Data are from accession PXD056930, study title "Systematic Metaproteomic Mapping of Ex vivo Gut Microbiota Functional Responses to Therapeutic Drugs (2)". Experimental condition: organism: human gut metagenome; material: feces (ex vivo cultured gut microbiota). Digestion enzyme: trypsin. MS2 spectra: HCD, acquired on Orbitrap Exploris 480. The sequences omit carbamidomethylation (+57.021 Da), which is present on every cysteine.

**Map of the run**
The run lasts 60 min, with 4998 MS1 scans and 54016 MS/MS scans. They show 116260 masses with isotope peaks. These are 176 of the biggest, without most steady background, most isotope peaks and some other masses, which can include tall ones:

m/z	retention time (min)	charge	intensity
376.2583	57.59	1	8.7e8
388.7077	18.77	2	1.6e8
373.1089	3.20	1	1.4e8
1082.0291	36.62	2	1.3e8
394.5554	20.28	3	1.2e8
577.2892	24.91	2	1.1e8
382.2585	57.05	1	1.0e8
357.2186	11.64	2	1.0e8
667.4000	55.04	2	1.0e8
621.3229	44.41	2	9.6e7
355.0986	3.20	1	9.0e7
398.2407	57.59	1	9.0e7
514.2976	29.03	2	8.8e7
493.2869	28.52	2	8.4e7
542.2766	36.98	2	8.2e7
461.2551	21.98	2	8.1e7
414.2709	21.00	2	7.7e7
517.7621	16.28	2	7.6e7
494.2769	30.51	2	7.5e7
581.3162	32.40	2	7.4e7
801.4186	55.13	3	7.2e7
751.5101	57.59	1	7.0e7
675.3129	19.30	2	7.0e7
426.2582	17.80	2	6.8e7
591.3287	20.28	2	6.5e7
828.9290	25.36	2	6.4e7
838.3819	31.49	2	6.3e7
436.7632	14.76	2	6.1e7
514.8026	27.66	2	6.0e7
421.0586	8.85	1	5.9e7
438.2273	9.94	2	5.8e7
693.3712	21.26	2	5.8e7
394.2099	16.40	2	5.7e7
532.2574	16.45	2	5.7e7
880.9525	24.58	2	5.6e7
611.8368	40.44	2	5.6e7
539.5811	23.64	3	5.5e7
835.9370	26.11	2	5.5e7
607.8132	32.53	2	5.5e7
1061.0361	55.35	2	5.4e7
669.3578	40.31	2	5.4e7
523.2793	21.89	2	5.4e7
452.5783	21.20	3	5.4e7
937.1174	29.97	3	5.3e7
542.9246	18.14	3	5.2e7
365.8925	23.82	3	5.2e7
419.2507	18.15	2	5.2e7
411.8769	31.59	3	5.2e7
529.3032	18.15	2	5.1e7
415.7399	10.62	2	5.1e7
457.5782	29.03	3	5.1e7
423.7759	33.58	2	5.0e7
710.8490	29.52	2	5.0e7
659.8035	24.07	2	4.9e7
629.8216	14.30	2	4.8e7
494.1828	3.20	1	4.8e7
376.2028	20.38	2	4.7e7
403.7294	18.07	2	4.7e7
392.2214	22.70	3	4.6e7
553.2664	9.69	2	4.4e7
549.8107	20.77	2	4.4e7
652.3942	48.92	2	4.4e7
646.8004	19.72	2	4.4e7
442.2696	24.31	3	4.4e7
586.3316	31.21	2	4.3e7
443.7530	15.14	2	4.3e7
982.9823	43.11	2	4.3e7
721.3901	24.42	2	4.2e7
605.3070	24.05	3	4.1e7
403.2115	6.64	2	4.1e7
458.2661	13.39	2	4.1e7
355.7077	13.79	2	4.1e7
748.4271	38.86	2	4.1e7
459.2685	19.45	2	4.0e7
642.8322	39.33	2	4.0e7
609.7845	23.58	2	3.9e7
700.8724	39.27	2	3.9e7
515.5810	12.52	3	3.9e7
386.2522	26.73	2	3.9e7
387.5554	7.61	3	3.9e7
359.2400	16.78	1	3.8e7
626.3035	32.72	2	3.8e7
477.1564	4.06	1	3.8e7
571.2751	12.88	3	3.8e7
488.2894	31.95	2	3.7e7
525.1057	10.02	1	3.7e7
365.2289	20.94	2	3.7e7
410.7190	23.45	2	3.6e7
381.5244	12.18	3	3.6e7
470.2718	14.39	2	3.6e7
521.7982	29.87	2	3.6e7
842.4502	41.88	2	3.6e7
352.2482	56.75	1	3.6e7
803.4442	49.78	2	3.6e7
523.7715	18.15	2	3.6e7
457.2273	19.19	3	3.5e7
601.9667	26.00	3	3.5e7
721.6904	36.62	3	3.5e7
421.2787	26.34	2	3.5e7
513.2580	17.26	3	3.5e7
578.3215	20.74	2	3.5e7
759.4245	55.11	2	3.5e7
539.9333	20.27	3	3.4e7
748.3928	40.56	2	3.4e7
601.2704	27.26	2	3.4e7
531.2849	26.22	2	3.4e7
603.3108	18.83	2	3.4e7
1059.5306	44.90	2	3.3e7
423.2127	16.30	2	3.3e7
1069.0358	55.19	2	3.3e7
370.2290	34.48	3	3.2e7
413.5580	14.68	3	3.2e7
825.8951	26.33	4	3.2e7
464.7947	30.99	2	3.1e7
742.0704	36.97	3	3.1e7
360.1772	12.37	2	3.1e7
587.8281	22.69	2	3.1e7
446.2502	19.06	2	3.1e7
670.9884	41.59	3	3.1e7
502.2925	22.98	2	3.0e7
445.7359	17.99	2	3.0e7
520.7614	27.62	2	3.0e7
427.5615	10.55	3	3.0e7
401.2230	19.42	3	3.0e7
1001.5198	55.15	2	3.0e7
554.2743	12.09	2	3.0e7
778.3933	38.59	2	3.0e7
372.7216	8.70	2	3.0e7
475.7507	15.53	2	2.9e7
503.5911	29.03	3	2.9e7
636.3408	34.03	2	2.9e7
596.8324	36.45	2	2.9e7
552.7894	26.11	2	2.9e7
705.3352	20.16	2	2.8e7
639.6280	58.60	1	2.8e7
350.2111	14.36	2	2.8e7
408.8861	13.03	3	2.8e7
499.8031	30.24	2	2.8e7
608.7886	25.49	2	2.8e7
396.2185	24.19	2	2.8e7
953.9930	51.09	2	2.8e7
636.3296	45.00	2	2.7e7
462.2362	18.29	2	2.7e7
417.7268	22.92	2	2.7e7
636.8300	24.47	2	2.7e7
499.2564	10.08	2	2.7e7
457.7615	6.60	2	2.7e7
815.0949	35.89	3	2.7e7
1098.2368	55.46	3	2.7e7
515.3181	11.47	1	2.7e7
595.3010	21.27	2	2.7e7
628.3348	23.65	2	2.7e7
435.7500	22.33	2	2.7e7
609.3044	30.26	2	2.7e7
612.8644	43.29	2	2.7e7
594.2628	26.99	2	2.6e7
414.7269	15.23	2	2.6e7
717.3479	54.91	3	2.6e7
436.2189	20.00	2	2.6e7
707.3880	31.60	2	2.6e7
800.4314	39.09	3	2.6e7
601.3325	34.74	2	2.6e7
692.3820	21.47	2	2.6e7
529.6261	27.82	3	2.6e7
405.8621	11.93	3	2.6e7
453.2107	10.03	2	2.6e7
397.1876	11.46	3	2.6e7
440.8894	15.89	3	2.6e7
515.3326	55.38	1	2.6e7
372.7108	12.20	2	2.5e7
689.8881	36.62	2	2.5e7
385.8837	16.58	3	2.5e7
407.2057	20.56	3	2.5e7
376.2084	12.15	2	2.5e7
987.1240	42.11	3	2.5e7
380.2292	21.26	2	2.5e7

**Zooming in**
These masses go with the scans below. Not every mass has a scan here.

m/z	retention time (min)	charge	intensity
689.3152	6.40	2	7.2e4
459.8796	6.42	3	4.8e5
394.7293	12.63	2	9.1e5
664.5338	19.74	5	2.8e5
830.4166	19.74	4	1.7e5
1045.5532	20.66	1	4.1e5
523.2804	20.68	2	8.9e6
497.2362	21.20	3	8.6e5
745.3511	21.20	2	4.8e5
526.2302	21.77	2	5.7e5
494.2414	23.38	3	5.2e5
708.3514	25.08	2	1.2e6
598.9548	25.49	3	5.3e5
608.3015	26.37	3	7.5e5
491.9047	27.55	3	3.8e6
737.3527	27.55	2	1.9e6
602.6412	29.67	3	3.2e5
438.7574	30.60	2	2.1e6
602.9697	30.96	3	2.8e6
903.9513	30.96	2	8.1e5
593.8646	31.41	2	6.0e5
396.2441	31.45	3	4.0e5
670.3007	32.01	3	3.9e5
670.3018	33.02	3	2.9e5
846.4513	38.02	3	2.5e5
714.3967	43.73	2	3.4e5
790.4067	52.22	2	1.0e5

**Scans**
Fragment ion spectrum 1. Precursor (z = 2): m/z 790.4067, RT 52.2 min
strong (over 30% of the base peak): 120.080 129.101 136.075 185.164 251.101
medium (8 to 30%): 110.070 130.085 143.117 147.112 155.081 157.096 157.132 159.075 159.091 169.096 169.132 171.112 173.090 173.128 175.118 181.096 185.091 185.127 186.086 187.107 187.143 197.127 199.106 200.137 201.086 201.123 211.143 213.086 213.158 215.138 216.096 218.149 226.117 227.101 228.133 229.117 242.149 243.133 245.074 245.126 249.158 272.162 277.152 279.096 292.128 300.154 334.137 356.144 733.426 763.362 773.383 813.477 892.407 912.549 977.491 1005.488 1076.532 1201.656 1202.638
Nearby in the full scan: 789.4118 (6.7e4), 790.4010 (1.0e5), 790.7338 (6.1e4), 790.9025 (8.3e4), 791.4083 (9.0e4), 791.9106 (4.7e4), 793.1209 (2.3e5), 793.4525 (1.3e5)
Interpretation: VIYQAIEDVEAAMK [0.85]; else another sequence or form [0.15]
Fragment ions: 136.075 imm(Y), 129.101 y1-H2O, 185.164 a2, 147.112 y1, 213.158 b2, 1076.532 y10, 130.085 y1-NH3, 1005.488 y9, 892.407 y8, 763.362 y7, 300.154 VEA internal

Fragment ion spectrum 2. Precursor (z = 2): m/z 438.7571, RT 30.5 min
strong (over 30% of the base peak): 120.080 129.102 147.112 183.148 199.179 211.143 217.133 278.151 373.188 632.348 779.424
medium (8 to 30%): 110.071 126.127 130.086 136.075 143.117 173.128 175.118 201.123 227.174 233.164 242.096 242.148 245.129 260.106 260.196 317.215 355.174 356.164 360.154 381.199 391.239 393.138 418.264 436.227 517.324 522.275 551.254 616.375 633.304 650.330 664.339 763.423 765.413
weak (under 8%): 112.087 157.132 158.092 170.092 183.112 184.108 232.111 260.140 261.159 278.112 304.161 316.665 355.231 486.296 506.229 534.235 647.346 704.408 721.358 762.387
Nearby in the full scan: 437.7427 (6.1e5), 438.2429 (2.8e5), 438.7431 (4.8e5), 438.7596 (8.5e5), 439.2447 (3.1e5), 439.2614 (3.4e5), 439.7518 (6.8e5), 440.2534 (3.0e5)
Interpretation: LIQMIMK [0.99]
Fragment ions: 199.179 a2, 147.112 y1, 129.102 y1-H2O, 373.188 IQM internal, 278.151 y2, 650.330 y5, 130.086 y1-NH3, 633.304 y5-NH3, 763.423 y6, 522.275 y4, 391.239 y3, 227.174 b2, 355.231 b3, 260.140 y2-H2O

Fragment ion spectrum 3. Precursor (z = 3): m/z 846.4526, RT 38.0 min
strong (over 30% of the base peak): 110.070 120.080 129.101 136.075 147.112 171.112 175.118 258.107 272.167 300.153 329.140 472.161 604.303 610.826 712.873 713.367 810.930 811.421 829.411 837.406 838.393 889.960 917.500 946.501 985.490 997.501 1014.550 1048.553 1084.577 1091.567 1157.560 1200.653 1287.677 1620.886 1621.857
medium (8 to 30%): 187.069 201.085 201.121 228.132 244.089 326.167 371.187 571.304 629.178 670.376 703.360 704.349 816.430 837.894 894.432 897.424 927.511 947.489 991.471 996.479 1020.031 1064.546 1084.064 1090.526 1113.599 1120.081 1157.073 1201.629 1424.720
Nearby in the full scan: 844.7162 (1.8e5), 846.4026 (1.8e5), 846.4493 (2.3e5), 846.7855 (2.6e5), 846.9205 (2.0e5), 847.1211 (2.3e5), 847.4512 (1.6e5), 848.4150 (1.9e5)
Interpretation: IGEAAGFISAPVHSSVSGTVVAVEPR [0.99]
Fragment ions: 175.118 y1, 1287.677 y13, 272.167 y2, 171.112 b2, 258.107 GEA internal, 1048.553 y21^2+, 810.930 y16^2+, 1014.550 y10, 120.080 imm(F), 110.070 imm(H), 300.153 b3, 1200.653 y12, 329.140 GEAA internal, 1620.886 y16, 712.873 b15^2+, 889.960 y18^2+, 946.501 y19^2+, 571.304 y5, 927.511 y9, 326.167 VEP internal, 1424.720 b15, 670.376 y6, 1113.599 b12, 371.187 b4, 1020.031 y20^2+, 704.349 y14-NH3^2+, 1084.064 y22^2+

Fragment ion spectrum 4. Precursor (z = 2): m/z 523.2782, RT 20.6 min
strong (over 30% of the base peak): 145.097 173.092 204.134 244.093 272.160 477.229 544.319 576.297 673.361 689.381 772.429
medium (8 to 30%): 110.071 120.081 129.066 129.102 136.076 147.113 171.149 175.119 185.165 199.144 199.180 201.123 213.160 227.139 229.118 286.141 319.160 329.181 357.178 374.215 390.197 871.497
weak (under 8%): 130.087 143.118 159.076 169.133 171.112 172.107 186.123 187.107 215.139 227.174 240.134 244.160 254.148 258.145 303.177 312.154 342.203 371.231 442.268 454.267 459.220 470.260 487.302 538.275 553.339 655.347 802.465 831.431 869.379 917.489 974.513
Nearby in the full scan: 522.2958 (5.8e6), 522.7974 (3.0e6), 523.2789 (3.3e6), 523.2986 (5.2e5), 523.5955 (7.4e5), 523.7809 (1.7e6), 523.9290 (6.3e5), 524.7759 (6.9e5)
Interpretation: AGDILVSADGK [0.99]
Fragment ions: 244.093 b3, 689.381 y7, 576.297 y6, 477.229 y5, 204.134 y2, 329.181 a4, 129.102 y1-H2O, 357.178 b4, 129.066 b2, 319.160 y3, 390.197 y4, 286.141 GDI internal, 147.113 y1, 802.465 y8, 186.123 y2-H2O, 442.268 a5, 974.513 y10, 917.489 y9, 470.260 b5, 459.220 y5-H2O, 130.087 y1-NH3, 240.134 VSA-H2O internal, 187.107 y2-NH3, 342.203 DIL internal, 258.145 VSA internal
Another precursor seems to contribute: TAVVEGLAQR (2+, m/z 522.29): 173.092 b2, 175.119 y1, 272.160 b3, 303.177 y2, 374.215 y3, 544.319 y5, 673.361 y6, 772.429 y7, 871.497 y8

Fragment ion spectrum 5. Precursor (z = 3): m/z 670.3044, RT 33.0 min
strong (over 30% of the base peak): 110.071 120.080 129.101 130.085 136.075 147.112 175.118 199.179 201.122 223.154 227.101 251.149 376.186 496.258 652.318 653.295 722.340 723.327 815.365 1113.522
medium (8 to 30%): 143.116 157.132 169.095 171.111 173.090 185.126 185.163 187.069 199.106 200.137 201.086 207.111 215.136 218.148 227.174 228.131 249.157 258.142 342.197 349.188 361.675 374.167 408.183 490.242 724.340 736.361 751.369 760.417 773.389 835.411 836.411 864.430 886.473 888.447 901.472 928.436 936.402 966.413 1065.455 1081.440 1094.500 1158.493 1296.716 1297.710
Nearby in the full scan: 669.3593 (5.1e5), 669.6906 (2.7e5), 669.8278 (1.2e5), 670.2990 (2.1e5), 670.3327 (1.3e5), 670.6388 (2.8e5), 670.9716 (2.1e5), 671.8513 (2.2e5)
Interpretation: M[Oxidation]GIRPEDIDDEPEFMAK [0.99]
Fragment ions: 129.101 y1-H2O, 120.080 imm(F), 722.340 y6, 815.365 b7, 147.112 y1, 201.122 y2-NH3, 130.085 y1-NH3, 496.258 y4, 751.369 b7-CH4SO, 218.148 y2, 1081.440 y9, 374.167 PEF internal, 349.188 y3, 1094.500 b10-CH4SO, 966.413 y8, 361.675 y6^2+, 1158.493 b10, 408.183 b7^2+, 200.137 y2-H2O

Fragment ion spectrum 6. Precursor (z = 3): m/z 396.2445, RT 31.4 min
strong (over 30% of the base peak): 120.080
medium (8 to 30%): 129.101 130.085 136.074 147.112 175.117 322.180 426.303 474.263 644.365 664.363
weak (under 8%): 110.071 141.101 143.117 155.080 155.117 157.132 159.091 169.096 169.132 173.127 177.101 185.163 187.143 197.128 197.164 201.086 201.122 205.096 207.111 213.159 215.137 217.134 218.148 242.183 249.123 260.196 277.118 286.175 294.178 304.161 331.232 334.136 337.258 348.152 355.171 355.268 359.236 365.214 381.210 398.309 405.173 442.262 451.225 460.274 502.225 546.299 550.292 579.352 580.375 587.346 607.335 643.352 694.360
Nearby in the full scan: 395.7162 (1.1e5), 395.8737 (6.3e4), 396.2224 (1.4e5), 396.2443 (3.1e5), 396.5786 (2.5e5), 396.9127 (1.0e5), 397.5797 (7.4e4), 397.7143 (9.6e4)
Interpretation: KLLAPGFEAIK [0.99]
Fragment ions: 120.080 imm(F), 129.101 y1-H2O, 147.112 y1, 426.303 b4, 130.085 y1-NH3, 664.363 y6, 205.096 GF internal, 260.196 y2, 580.375 b6, 381.210 y7^2+, 331.232 y3, 460.274 y4, 201.086 EA internal, 177.101 GF-CO internal, 355.268 b3, 607.335 y5, 277.118 FE internal, 405.173 GFEA internal, 442.262 y4-H2O, 348.152 FEA internal, 398.309 a4, 155.080 PG internal, 334.136 GFE internal, 169.132 b3-H2O^2+, 502.225 PGFEA internal, 141.101 AP-CO internal, 337.258 b3-H2O, 249.123 FE-CO internal, 169.096 AP internal, 242.183 b2

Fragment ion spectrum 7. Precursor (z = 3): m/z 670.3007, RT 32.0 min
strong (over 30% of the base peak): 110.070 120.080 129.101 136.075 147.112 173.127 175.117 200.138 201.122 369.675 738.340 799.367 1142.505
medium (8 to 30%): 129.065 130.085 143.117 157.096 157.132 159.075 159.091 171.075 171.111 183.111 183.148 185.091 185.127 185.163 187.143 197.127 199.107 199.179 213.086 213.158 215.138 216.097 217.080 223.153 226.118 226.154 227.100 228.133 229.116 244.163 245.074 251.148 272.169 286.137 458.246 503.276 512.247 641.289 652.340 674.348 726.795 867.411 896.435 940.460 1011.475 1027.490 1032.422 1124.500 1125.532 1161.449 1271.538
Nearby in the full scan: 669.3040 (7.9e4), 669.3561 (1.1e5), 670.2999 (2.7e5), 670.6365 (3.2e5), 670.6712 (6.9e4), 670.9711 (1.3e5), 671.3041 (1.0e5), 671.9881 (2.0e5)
Interpretation: MGIRPEDIDDEPEFM[Oxidation]AK [0.99]
Fragment ions: 129.101 y1-H2O, 120.080 imm(F), 799.367 b7, 200.138 y2-H2O, 738.340 y6, 369.675 y6^2+, 147.112 y1, 201.122 y2-NH3, 1142.505 b10, 674.348 y6-CH4SO, 512.247 y4, 130.085 y1-NH3, 1027.490 b9, 1124.500 b10-H2O, 641.289 y5, 458.246 b4, 1271.538 b11

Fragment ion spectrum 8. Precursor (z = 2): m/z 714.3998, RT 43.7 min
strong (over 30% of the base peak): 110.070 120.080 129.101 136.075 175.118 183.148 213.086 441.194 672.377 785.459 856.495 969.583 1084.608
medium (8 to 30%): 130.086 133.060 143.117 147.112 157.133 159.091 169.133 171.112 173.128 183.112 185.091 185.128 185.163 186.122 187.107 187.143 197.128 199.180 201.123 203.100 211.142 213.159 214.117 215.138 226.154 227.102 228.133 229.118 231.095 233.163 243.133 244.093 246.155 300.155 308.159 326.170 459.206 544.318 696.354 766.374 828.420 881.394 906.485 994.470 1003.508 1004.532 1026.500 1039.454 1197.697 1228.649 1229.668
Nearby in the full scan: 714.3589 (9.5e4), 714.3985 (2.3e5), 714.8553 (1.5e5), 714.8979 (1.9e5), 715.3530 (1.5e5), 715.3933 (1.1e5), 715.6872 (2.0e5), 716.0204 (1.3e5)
Interpretation: ETLDLALQNALAR [0.99]
Fragment ions: 856.495 y8, 785.459 y7, 175.118 y1, 1084.608 y10, 672.377 y6, 969.583 y9, 213.086 b2-H2O, 441.194 b4-H2O, 231.095 b2, 326.170 b3-H2O, 544.318 y5, 1197.697 y11, 203.100 a2, 246.155 y2, 459.206 b4, 300.155 DLA internal

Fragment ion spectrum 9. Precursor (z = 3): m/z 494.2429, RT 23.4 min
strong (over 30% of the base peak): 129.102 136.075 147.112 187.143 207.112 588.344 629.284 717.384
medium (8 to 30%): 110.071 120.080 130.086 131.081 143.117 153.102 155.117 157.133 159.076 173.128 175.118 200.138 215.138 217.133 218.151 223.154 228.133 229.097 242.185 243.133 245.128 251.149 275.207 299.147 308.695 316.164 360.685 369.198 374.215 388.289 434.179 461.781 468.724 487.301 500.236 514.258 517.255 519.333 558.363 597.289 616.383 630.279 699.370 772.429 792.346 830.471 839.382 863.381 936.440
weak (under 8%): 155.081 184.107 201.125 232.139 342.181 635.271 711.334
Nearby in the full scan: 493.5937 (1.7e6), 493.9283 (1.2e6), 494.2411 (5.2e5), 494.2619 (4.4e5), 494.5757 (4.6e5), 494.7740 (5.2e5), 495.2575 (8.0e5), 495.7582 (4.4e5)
Interpretation: AGTPFAPGANPMHGR [0.99]
Fragment ions: 468.724 y9^2+, 110.071 imm(H), 597.289 y5, 120.080 imm(F), 175.118 y1, 936.440 y9, 369.198 y3, 299.147 y5^2+, 839.382 y8, 500.236 y4, 232.139 y2, 711.334 y6

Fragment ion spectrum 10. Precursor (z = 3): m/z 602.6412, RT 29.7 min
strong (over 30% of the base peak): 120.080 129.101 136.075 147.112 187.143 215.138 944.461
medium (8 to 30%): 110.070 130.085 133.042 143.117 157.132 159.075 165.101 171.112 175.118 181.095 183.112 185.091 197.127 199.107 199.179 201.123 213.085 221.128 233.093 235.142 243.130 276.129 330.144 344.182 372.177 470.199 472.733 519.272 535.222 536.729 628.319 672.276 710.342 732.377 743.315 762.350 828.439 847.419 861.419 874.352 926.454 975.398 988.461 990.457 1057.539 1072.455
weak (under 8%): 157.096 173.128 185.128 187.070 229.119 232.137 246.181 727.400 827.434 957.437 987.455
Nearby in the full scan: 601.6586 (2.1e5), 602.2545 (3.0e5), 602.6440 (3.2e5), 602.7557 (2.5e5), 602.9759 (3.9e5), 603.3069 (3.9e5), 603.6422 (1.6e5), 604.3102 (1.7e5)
Interpretation: FQQTMILPDNVDKEK [0.99]
Fragment ions: 120.080 imm(F), 129.101 y1-H2O, 944.461 y8, 147.112 y1, 130.085 y1-NH3, 472.733 y8^2+, 732.377 y6, 276.129 b2, 1057.539 y9, 847.419 y7, 519.272 y4, 926.454 y8-H2O
Another precursor seems to contribute: MPTMAAMCYK (2+, m/z 602.25): 330.144 b3, 470.199 y3, 672.276 y5, 743.315 y6, 874.352 y7, 975.398 y8, 1072.455 y9

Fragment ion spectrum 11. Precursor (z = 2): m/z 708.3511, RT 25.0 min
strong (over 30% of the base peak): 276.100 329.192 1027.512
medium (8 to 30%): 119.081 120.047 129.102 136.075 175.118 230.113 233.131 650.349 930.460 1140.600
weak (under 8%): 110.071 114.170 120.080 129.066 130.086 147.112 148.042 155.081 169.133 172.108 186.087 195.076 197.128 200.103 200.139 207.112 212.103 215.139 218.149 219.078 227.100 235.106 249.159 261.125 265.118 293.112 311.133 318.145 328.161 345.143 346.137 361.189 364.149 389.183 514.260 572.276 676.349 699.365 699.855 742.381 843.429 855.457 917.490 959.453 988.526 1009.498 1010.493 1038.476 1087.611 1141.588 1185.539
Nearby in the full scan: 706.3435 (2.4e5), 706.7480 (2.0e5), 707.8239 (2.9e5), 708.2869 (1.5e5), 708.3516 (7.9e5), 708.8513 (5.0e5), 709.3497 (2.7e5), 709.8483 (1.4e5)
Interpretation: GAM[Oxidation]LPSTGLGADGPR [0.99]
Fragment ions: 1027.512 y11, 276.100 b3, 329.192 y3, 1140.600 y12, 930.460 y10, 233.131 M[Oxidation]L-CO internal, 175.118 y1, 742.381 y8, 514.260 y11^2+, 572.276 y6, 843.429 y9, 212.103 b3-CH4SO, 1010.493 y11-NH3, 1009.498 y11-H2O, 361.189 a4, 155.081 GP internal, 129.066 b2, 219.078 AM[Oxidation] internal, 676.349 prec-CH4SO^2+, 261.125 M[Oxidation]L internal, 389.183 b4

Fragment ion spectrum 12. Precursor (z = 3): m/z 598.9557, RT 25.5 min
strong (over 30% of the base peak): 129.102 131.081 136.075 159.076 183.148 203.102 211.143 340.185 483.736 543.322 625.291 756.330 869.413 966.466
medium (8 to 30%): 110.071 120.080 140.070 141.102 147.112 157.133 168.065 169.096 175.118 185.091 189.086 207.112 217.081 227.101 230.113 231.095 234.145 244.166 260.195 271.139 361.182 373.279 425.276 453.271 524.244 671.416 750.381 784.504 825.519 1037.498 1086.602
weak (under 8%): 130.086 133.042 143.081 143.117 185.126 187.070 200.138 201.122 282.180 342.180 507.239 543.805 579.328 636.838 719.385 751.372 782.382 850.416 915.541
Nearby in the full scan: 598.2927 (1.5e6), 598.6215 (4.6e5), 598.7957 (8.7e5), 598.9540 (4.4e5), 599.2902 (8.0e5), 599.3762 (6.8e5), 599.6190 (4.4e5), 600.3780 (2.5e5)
Interpretation: TEGSM[Oxidation]DAGNMLKPALSR via the M+1 peak [0.99]
Fragment ions: 543.322 y5, 203.102 a2, 175.118 y1, 231.095 b2, 671.416 y6, 784.504 y7, 1086.602 y10, 750.381 y15-CH4SO^2+, 636.838 y12^2+, 782.382 y15^2+, 915.541 y8, 579.328 y11^2+, 543.805 y10^2+

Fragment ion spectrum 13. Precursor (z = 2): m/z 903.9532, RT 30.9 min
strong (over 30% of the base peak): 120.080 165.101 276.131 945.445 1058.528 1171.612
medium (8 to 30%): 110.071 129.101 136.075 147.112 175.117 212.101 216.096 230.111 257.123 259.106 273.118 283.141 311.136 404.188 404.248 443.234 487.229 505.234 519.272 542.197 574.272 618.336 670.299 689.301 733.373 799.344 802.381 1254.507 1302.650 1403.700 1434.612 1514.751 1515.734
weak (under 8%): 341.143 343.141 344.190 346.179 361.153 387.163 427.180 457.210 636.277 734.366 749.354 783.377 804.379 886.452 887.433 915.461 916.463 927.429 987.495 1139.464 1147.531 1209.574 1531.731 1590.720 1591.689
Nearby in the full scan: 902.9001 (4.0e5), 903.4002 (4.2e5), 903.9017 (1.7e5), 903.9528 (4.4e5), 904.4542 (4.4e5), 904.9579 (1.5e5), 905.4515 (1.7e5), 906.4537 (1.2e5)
Against scan 10, the neutral mass is about 0.99 Da heavier. Recurring here: scan 10's b2, y1 and y4. Shifted by that mass: that scan's y6 to 733.373, y8 to 945.445, y9 to 1058.528.
Interpretation: FQQTMILPDN[Deamidated]VDKEK [0.99]
Fragment ions: 945.445 y8, 120.080 imm(F), 276.131 b2, 1058.528 y9, 1171.612 y10, 1403.700 y12, 1302.650 y11, 129.101 y1-H2O, 404.188 b3, 259.106 b2-NH3, 404.248 y3, 733.373 y6, 230.111 QT internal, 519.272 y4, 1514.751 y13-NH3, 487.229 b4-H2O, 670.299 PDN[Deamidated]VDK internal, 505.234 b4, 618.336 y5, 147.112 y1, 257.123 QQ internal, 212.101 QT-H2O internal, 361.153 QTM internal, 1531.731 b13, 387.163 b3-NH3, 927.429 y8-H2O, 346.179 TMI internal, 749.354 b6, 343.141 QTM-H2O internal, 636.277 b5, 427.180 PDN[Deamidated]V internal

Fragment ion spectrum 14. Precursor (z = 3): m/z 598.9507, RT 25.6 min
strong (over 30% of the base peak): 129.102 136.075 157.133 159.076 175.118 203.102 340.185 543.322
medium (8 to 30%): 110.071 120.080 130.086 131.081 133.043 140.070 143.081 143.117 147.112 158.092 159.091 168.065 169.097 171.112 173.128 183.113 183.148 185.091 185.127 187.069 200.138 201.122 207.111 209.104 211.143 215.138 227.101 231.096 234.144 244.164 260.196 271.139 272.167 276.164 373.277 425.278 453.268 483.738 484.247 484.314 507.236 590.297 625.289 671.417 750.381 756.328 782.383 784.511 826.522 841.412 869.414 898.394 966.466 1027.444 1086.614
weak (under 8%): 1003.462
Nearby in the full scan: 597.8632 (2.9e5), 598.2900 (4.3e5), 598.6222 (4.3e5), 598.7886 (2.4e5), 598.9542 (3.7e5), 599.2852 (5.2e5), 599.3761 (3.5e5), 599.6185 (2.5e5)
Interpretation: TEGSM[Oxidation]DAGNMLKPALSR via the M+1 peak [0.50]; else TEGSMDAGNM[Oxidation]LKPALSR via the M+1 peak [0.10]; else TEGSM[Oxidation]DAGN[Deamidated]MLKPALSR [0.10]; else another sequence or form [0.30]
Fragment ions for the first candidate: 543.322 y5, 203.102 a2, 175.118 y1, 231.096 b2, 671.417 y6, 784.511 y7, 782.383 y15^2+, 750.381 y15-CH4SO^2+, 272.167 y5^2+, 158.092 y1-NH3, 1086.614 y10

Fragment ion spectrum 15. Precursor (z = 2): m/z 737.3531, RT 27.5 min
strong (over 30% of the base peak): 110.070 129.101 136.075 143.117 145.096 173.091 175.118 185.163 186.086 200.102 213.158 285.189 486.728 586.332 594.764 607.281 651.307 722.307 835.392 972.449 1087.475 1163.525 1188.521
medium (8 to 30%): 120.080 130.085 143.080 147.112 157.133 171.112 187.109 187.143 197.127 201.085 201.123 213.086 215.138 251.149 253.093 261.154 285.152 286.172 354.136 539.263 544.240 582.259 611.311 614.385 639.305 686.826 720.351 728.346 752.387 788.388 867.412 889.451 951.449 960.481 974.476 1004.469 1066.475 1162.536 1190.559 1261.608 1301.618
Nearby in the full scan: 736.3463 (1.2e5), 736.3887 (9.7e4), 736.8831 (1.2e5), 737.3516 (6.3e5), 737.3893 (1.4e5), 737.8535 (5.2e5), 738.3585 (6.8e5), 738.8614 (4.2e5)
Interpretation: TALTDHLDTMAER [0.99]
Fragment ions: 173.091 b2, 835.392 y7, 722.307 y6, 972.449 y8, 1188.521 y10, 607.281 y5, 1087.475 y9, 175.118 y1, 110.070 imm(H), 486.728 y8^2+, 145.096 a2, 651.307 y11^2+, 594.764 y10^2+, 728.346 prec-H2O^2+, 639.305 b6, 286.172 b3, 686.826 y12^2+, 215.138 LT internal, 187.143 LT-CO internal, 611.311 a6, 253.093 DH internal, 544.240 y9^2+, 197.127 LT-H2O internal, 201.085 AE internal, 752.387 b7, 354.136 TDH internal, 867.412 b8, 251.149 HL internal

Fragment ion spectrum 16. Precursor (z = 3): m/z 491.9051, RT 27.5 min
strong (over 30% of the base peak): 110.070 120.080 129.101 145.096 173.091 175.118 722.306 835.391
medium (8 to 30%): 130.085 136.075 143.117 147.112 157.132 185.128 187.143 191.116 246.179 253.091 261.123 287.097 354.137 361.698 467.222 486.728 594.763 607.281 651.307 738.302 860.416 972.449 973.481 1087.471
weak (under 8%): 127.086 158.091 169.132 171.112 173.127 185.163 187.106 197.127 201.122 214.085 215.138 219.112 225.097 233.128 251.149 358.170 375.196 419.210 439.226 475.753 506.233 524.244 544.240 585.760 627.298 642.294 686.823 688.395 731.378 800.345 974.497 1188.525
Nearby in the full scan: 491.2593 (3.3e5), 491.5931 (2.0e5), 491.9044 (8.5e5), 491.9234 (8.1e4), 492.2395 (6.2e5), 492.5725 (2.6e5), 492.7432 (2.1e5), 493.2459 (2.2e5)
The same neutral mass as scan 15, at another charge and at about the same time. The peaks in common include scan 15's y8, y8^2+, y9, y9^2+, y10, y10^2+, y11^2+ and y12^2+.
Interpretation: TALTDHLDTMAER [0.99]
Fragment ions: 145.096 a2, 110.070 imm(H), 722.306 y6, 835.391 y7, 173.091 b2, 175.118 y1, 486.728 y8^2+, 607.281 y5, 157.132 AL-CO internal, 594.763 y10^2+, 651.307 y11^2+, 354.137 TDH internal, 253.091 DH internal, 187.143 LT-CO internal, 972.449 y8, 467.222 LTDH internal, 1087.471 y9, 185.128 AL internal, 544.240 y9^2+, 375.196 y3, 215.138 LT internal, 585.760 y10-H2O^2+, 197.127 LT-H2O internal, 506.233 y4, 686.823 y12^2+, 251.149 HL internal, 225.097 DH-CO internal, 1188.525 y10, 158.091 y1-NH3, 642.294 y11-H2O^2+, 358.170 y3-NH3

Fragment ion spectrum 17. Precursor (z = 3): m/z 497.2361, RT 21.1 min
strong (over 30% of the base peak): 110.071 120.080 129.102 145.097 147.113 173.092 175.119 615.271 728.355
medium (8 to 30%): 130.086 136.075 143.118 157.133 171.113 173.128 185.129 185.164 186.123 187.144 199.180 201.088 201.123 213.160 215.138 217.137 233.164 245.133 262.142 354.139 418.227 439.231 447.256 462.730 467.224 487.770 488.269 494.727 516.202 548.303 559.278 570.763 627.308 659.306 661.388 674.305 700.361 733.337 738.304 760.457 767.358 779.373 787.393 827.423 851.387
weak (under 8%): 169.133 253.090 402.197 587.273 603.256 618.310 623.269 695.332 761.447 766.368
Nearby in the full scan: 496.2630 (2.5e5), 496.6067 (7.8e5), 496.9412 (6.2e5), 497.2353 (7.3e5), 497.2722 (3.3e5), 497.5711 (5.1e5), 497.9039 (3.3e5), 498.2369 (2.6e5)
Against scan 16, the neutral mass is about 15.99 Da heavier. Shared peaks include that scan's b2 and y1. Shifted by that mass, divided by the ion's charge: scan 16's y6 to 738.304, y7 to 851.387, y8^2+ to 494.727, y11^2+ to 659.306.
Interpretation: TALTDHLDTM[Oxidation]AER [0.90]
Fragment ions: 145.097 a2, 173.092 b2, 110.071 imm(H), 175.119 y1, 787.393 y7-CH4SO, 674.305 y6-CH4SO, 494.727 y8^2+, 738.304 y6, 851.387 y7, 462.730 y8-CH4SO^2+, 627.308 y11-CH4SO^2+, 559.278 y5-CH4SO, 354.139 TDH internal, 659.306 y11^2+, 467.224 LTDH internal
Another precursor seems to contribute: RDDEVIVLTGKDK (3+, m/z 496.61): 147.113 y1, 447.256 y4, 516.202 b4, 548.303 y5, 615.271 b5, 661.388 y6, 728.355 b6, 760.457 y7, 827.423 b7

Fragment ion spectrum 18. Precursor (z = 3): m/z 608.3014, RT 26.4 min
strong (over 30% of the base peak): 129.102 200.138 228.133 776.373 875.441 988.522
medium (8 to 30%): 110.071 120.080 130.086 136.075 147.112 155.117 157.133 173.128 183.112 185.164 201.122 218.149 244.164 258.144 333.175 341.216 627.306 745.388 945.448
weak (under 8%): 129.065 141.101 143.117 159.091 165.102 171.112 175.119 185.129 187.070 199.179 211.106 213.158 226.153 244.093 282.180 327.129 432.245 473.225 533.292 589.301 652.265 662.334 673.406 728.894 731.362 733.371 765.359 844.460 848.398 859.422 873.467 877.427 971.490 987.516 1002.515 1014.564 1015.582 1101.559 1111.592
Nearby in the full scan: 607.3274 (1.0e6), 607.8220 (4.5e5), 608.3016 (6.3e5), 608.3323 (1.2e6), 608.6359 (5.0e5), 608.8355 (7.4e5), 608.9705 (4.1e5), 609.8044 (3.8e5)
Compared with scan 13, the neutral mass is about 15.99 Da heavier. Shared peaks include that scan's y1, y6 and y8. Moved by the same mass: scan 13's b5 to 652.265, b6 to 765.359.
Interpretation: FQQTM[Oxidation]ILPDN[Deamidated]VDKEK [0.75]; else another sequence or form [0.25]
Fragment ions: 129.102 y1-H2O, 120.080 imm(F), 945.448 y8, 147.112 y1, 130.086 y1-NH3, 258.144 y2-H2O, 473.225 y8^2+, 652.265 b5, 733.371 y6, 765.359 b6, 848.398 y7

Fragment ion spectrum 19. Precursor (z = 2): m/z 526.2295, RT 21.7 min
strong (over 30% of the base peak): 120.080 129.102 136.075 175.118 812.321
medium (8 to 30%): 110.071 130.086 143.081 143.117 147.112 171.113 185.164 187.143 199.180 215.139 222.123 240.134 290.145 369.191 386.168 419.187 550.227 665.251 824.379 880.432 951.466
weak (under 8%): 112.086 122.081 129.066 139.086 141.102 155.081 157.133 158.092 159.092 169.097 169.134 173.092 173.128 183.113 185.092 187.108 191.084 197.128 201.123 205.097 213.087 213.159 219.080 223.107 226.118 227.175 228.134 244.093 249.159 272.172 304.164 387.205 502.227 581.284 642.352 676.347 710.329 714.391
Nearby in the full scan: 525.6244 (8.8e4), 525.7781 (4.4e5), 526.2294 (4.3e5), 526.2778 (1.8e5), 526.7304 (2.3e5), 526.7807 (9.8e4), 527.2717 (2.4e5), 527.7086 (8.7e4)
Interpretation: [Gln->pyro-Glu]-QKFDMEDR [0.99]
Fragment ions: 175.118 y1, 812.321 y6, 120.080 imm(F), 240.134 b2, 665.251 y5, 550.227 y4, 290.145 y2, 222.123 b2-H2O, 369.191 b3-H2O, 419.187 y3, 387.205 b3, 502.227 b4, 158.092 y1-NH3, 112.086 imm(R-NH3), 223.107 b2-NH3

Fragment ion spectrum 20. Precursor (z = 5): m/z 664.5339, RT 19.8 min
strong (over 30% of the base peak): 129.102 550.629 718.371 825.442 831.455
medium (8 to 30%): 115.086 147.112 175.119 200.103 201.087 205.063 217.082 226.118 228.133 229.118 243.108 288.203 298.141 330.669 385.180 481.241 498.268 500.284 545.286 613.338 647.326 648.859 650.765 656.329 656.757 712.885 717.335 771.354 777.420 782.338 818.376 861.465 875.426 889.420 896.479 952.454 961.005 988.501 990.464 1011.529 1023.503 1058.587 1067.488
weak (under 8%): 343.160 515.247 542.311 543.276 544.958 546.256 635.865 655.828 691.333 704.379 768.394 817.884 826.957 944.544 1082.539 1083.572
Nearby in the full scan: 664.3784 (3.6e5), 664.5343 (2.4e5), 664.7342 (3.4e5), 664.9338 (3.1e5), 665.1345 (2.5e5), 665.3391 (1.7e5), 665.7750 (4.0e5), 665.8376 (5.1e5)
Interpretation: TDSKNPQPEASAATEAAPQQAAQAEAAGKPARR [0.90]
Fragment ions: 825.442 y16^2+, 550.629 y16^3+, 175.119 y1, 712.885 y14^2+, 648.859 y13^2+, 613.338 y12^2+, 771.354 b7, 217.082 b2, 298.141 PEA internal, 200.103 AAG internal, 896.479 y18^2+, 1011.529 y20^2+, 961.005 y19^2+, 704.379 y14-NH3^2+, 768.394 y15-NH3^2+, 546.256 b5, 343.160 AEAA internal

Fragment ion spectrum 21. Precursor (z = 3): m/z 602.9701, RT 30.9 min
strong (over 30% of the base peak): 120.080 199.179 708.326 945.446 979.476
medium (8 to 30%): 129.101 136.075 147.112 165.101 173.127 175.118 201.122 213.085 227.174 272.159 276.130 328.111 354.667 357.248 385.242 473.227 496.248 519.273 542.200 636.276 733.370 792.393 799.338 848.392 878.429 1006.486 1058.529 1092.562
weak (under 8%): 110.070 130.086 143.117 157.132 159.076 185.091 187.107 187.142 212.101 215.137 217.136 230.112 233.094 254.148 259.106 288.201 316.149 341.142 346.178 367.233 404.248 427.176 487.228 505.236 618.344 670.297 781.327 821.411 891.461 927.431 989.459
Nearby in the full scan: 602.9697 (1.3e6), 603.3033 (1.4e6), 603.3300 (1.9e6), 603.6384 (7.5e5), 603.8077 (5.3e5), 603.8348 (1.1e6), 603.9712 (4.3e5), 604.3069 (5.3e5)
The same neutral mass as scan 13, in a different charge state and at about the same time. Shared peaks include scan 13's b5, y1, y3, y4, y5, y6, y8 and y9.
Interpretation: FQQTMILPDN[Deamidated]VDKEK [0.99]
Fragment ions: 945.446 y8, 120.080 imm(F), 473.227 y8^2+, 129.101 y1-H2O, 848.392 y7, 276.130 b2, 733.370 y6, 1058.529 y9, 147.112 y1, 519.273 y4, 636.276 b5, 328.111 PDN[Deamidated] internal, 404.248 y3, 821.411 y14-H2O^2+, 670.297 PDN[Deamidated]VDK internal, 505.236 b4, 259.106 b2-NH3, 130.086 y1-NH3, 618.344 y5, 927.431 y8-H2O, 487.228 b4-H2O, 346.178 TMI internal, 427.176 PDN[Deamidated]V internal

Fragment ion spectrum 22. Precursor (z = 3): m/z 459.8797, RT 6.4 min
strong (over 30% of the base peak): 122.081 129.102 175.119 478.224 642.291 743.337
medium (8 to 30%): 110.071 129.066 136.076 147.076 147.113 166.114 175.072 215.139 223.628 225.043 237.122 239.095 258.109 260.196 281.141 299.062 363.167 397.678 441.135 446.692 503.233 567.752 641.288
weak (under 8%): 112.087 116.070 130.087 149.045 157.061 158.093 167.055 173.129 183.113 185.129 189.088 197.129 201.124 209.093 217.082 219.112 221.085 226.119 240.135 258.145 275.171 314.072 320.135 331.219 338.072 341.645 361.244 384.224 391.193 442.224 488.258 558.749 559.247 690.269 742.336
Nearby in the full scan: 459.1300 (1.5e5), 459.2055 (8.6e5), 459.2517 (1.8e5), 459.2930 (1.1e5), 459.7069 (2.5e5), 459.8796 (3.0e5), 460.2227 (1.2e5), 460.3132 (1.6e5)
Interpretation: DKEISEDDDRR [0.99]
Fragment ions: 175.119 y1, 567.752 y9^2+, 503.233 y8^2+, 446.692 y7^2+, 223.628 y3^2+, 281.141 y4^2+, 166.114 y2^2+, 226.119 b2-H2O, 331.219 y2, 559.247 y9-NH3^2+, 158.093 y1-NH3, 558.749 y9-H2O^2+, 112.087 imm(R-NH3)

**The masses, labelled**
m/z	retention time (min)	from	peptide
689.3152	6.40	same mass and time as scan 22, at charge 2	DKEISEDDDRR
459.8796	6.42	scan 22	DKEISEDDDRR
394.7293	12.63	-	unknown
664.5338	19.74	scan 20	TDSKNPQPEASAATEAAPQQAAQAEAAGKPARR
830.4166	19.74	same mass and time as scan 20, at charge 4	TDSKNPQPEASAATEAAPQQAAQAEAAGKPARR
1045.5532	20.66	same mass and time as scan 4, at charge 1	AGDILVSADGK
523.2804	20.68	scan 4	AGDILVSADGK
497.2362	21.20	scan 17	TALTDHLDTM[Oxidation]AER
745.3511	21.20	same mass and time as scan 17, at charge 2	TALTDHLDTM[Oxidation]AER
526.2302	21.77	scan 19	[Gln->pyro-Glu]-QKFDMEDR
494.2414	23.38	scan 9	AGTPFAPGANPMHGR
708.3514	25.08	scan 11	GAM[Oxidation]LPSTGLGADGPR
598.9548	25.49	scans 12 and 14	TEGSM[Oxidation]DAGNMLKPALSR via the M+1 peak
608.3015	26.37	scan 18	FQQTM[Oxidation]ILPDN[Deamidated]VDKEK (uncertain)
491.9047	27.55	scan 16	TALTDHLDTMAER
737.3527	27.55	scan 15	TALTDHLDTMAER
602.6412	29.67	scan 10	FQQTMILPDNVDKEK
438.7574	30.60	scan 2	LIQMIMK
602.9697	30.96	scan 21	FQQTMILPDN[Deamidated]VDKEK
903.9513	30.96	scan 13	FQQTMILPDN[Deamidated]VDKEK
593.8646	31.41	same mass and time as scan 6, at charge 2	KLLAPGFEAIK
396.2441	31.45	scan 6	KLLAPGFEAIK
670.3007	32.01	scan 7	MGIRPEDIDDEPEFM[Oxidation]AK
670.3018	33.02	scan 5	M[Oxidation]GIRPEDIDDEPEFMAK
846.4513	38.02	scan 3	IGEAAGFISAPVHSSVSGTVVAVEPR
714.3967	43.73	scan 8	ETLDLALQNALAR
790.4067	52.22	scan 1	VIYQAIEDVEAAMK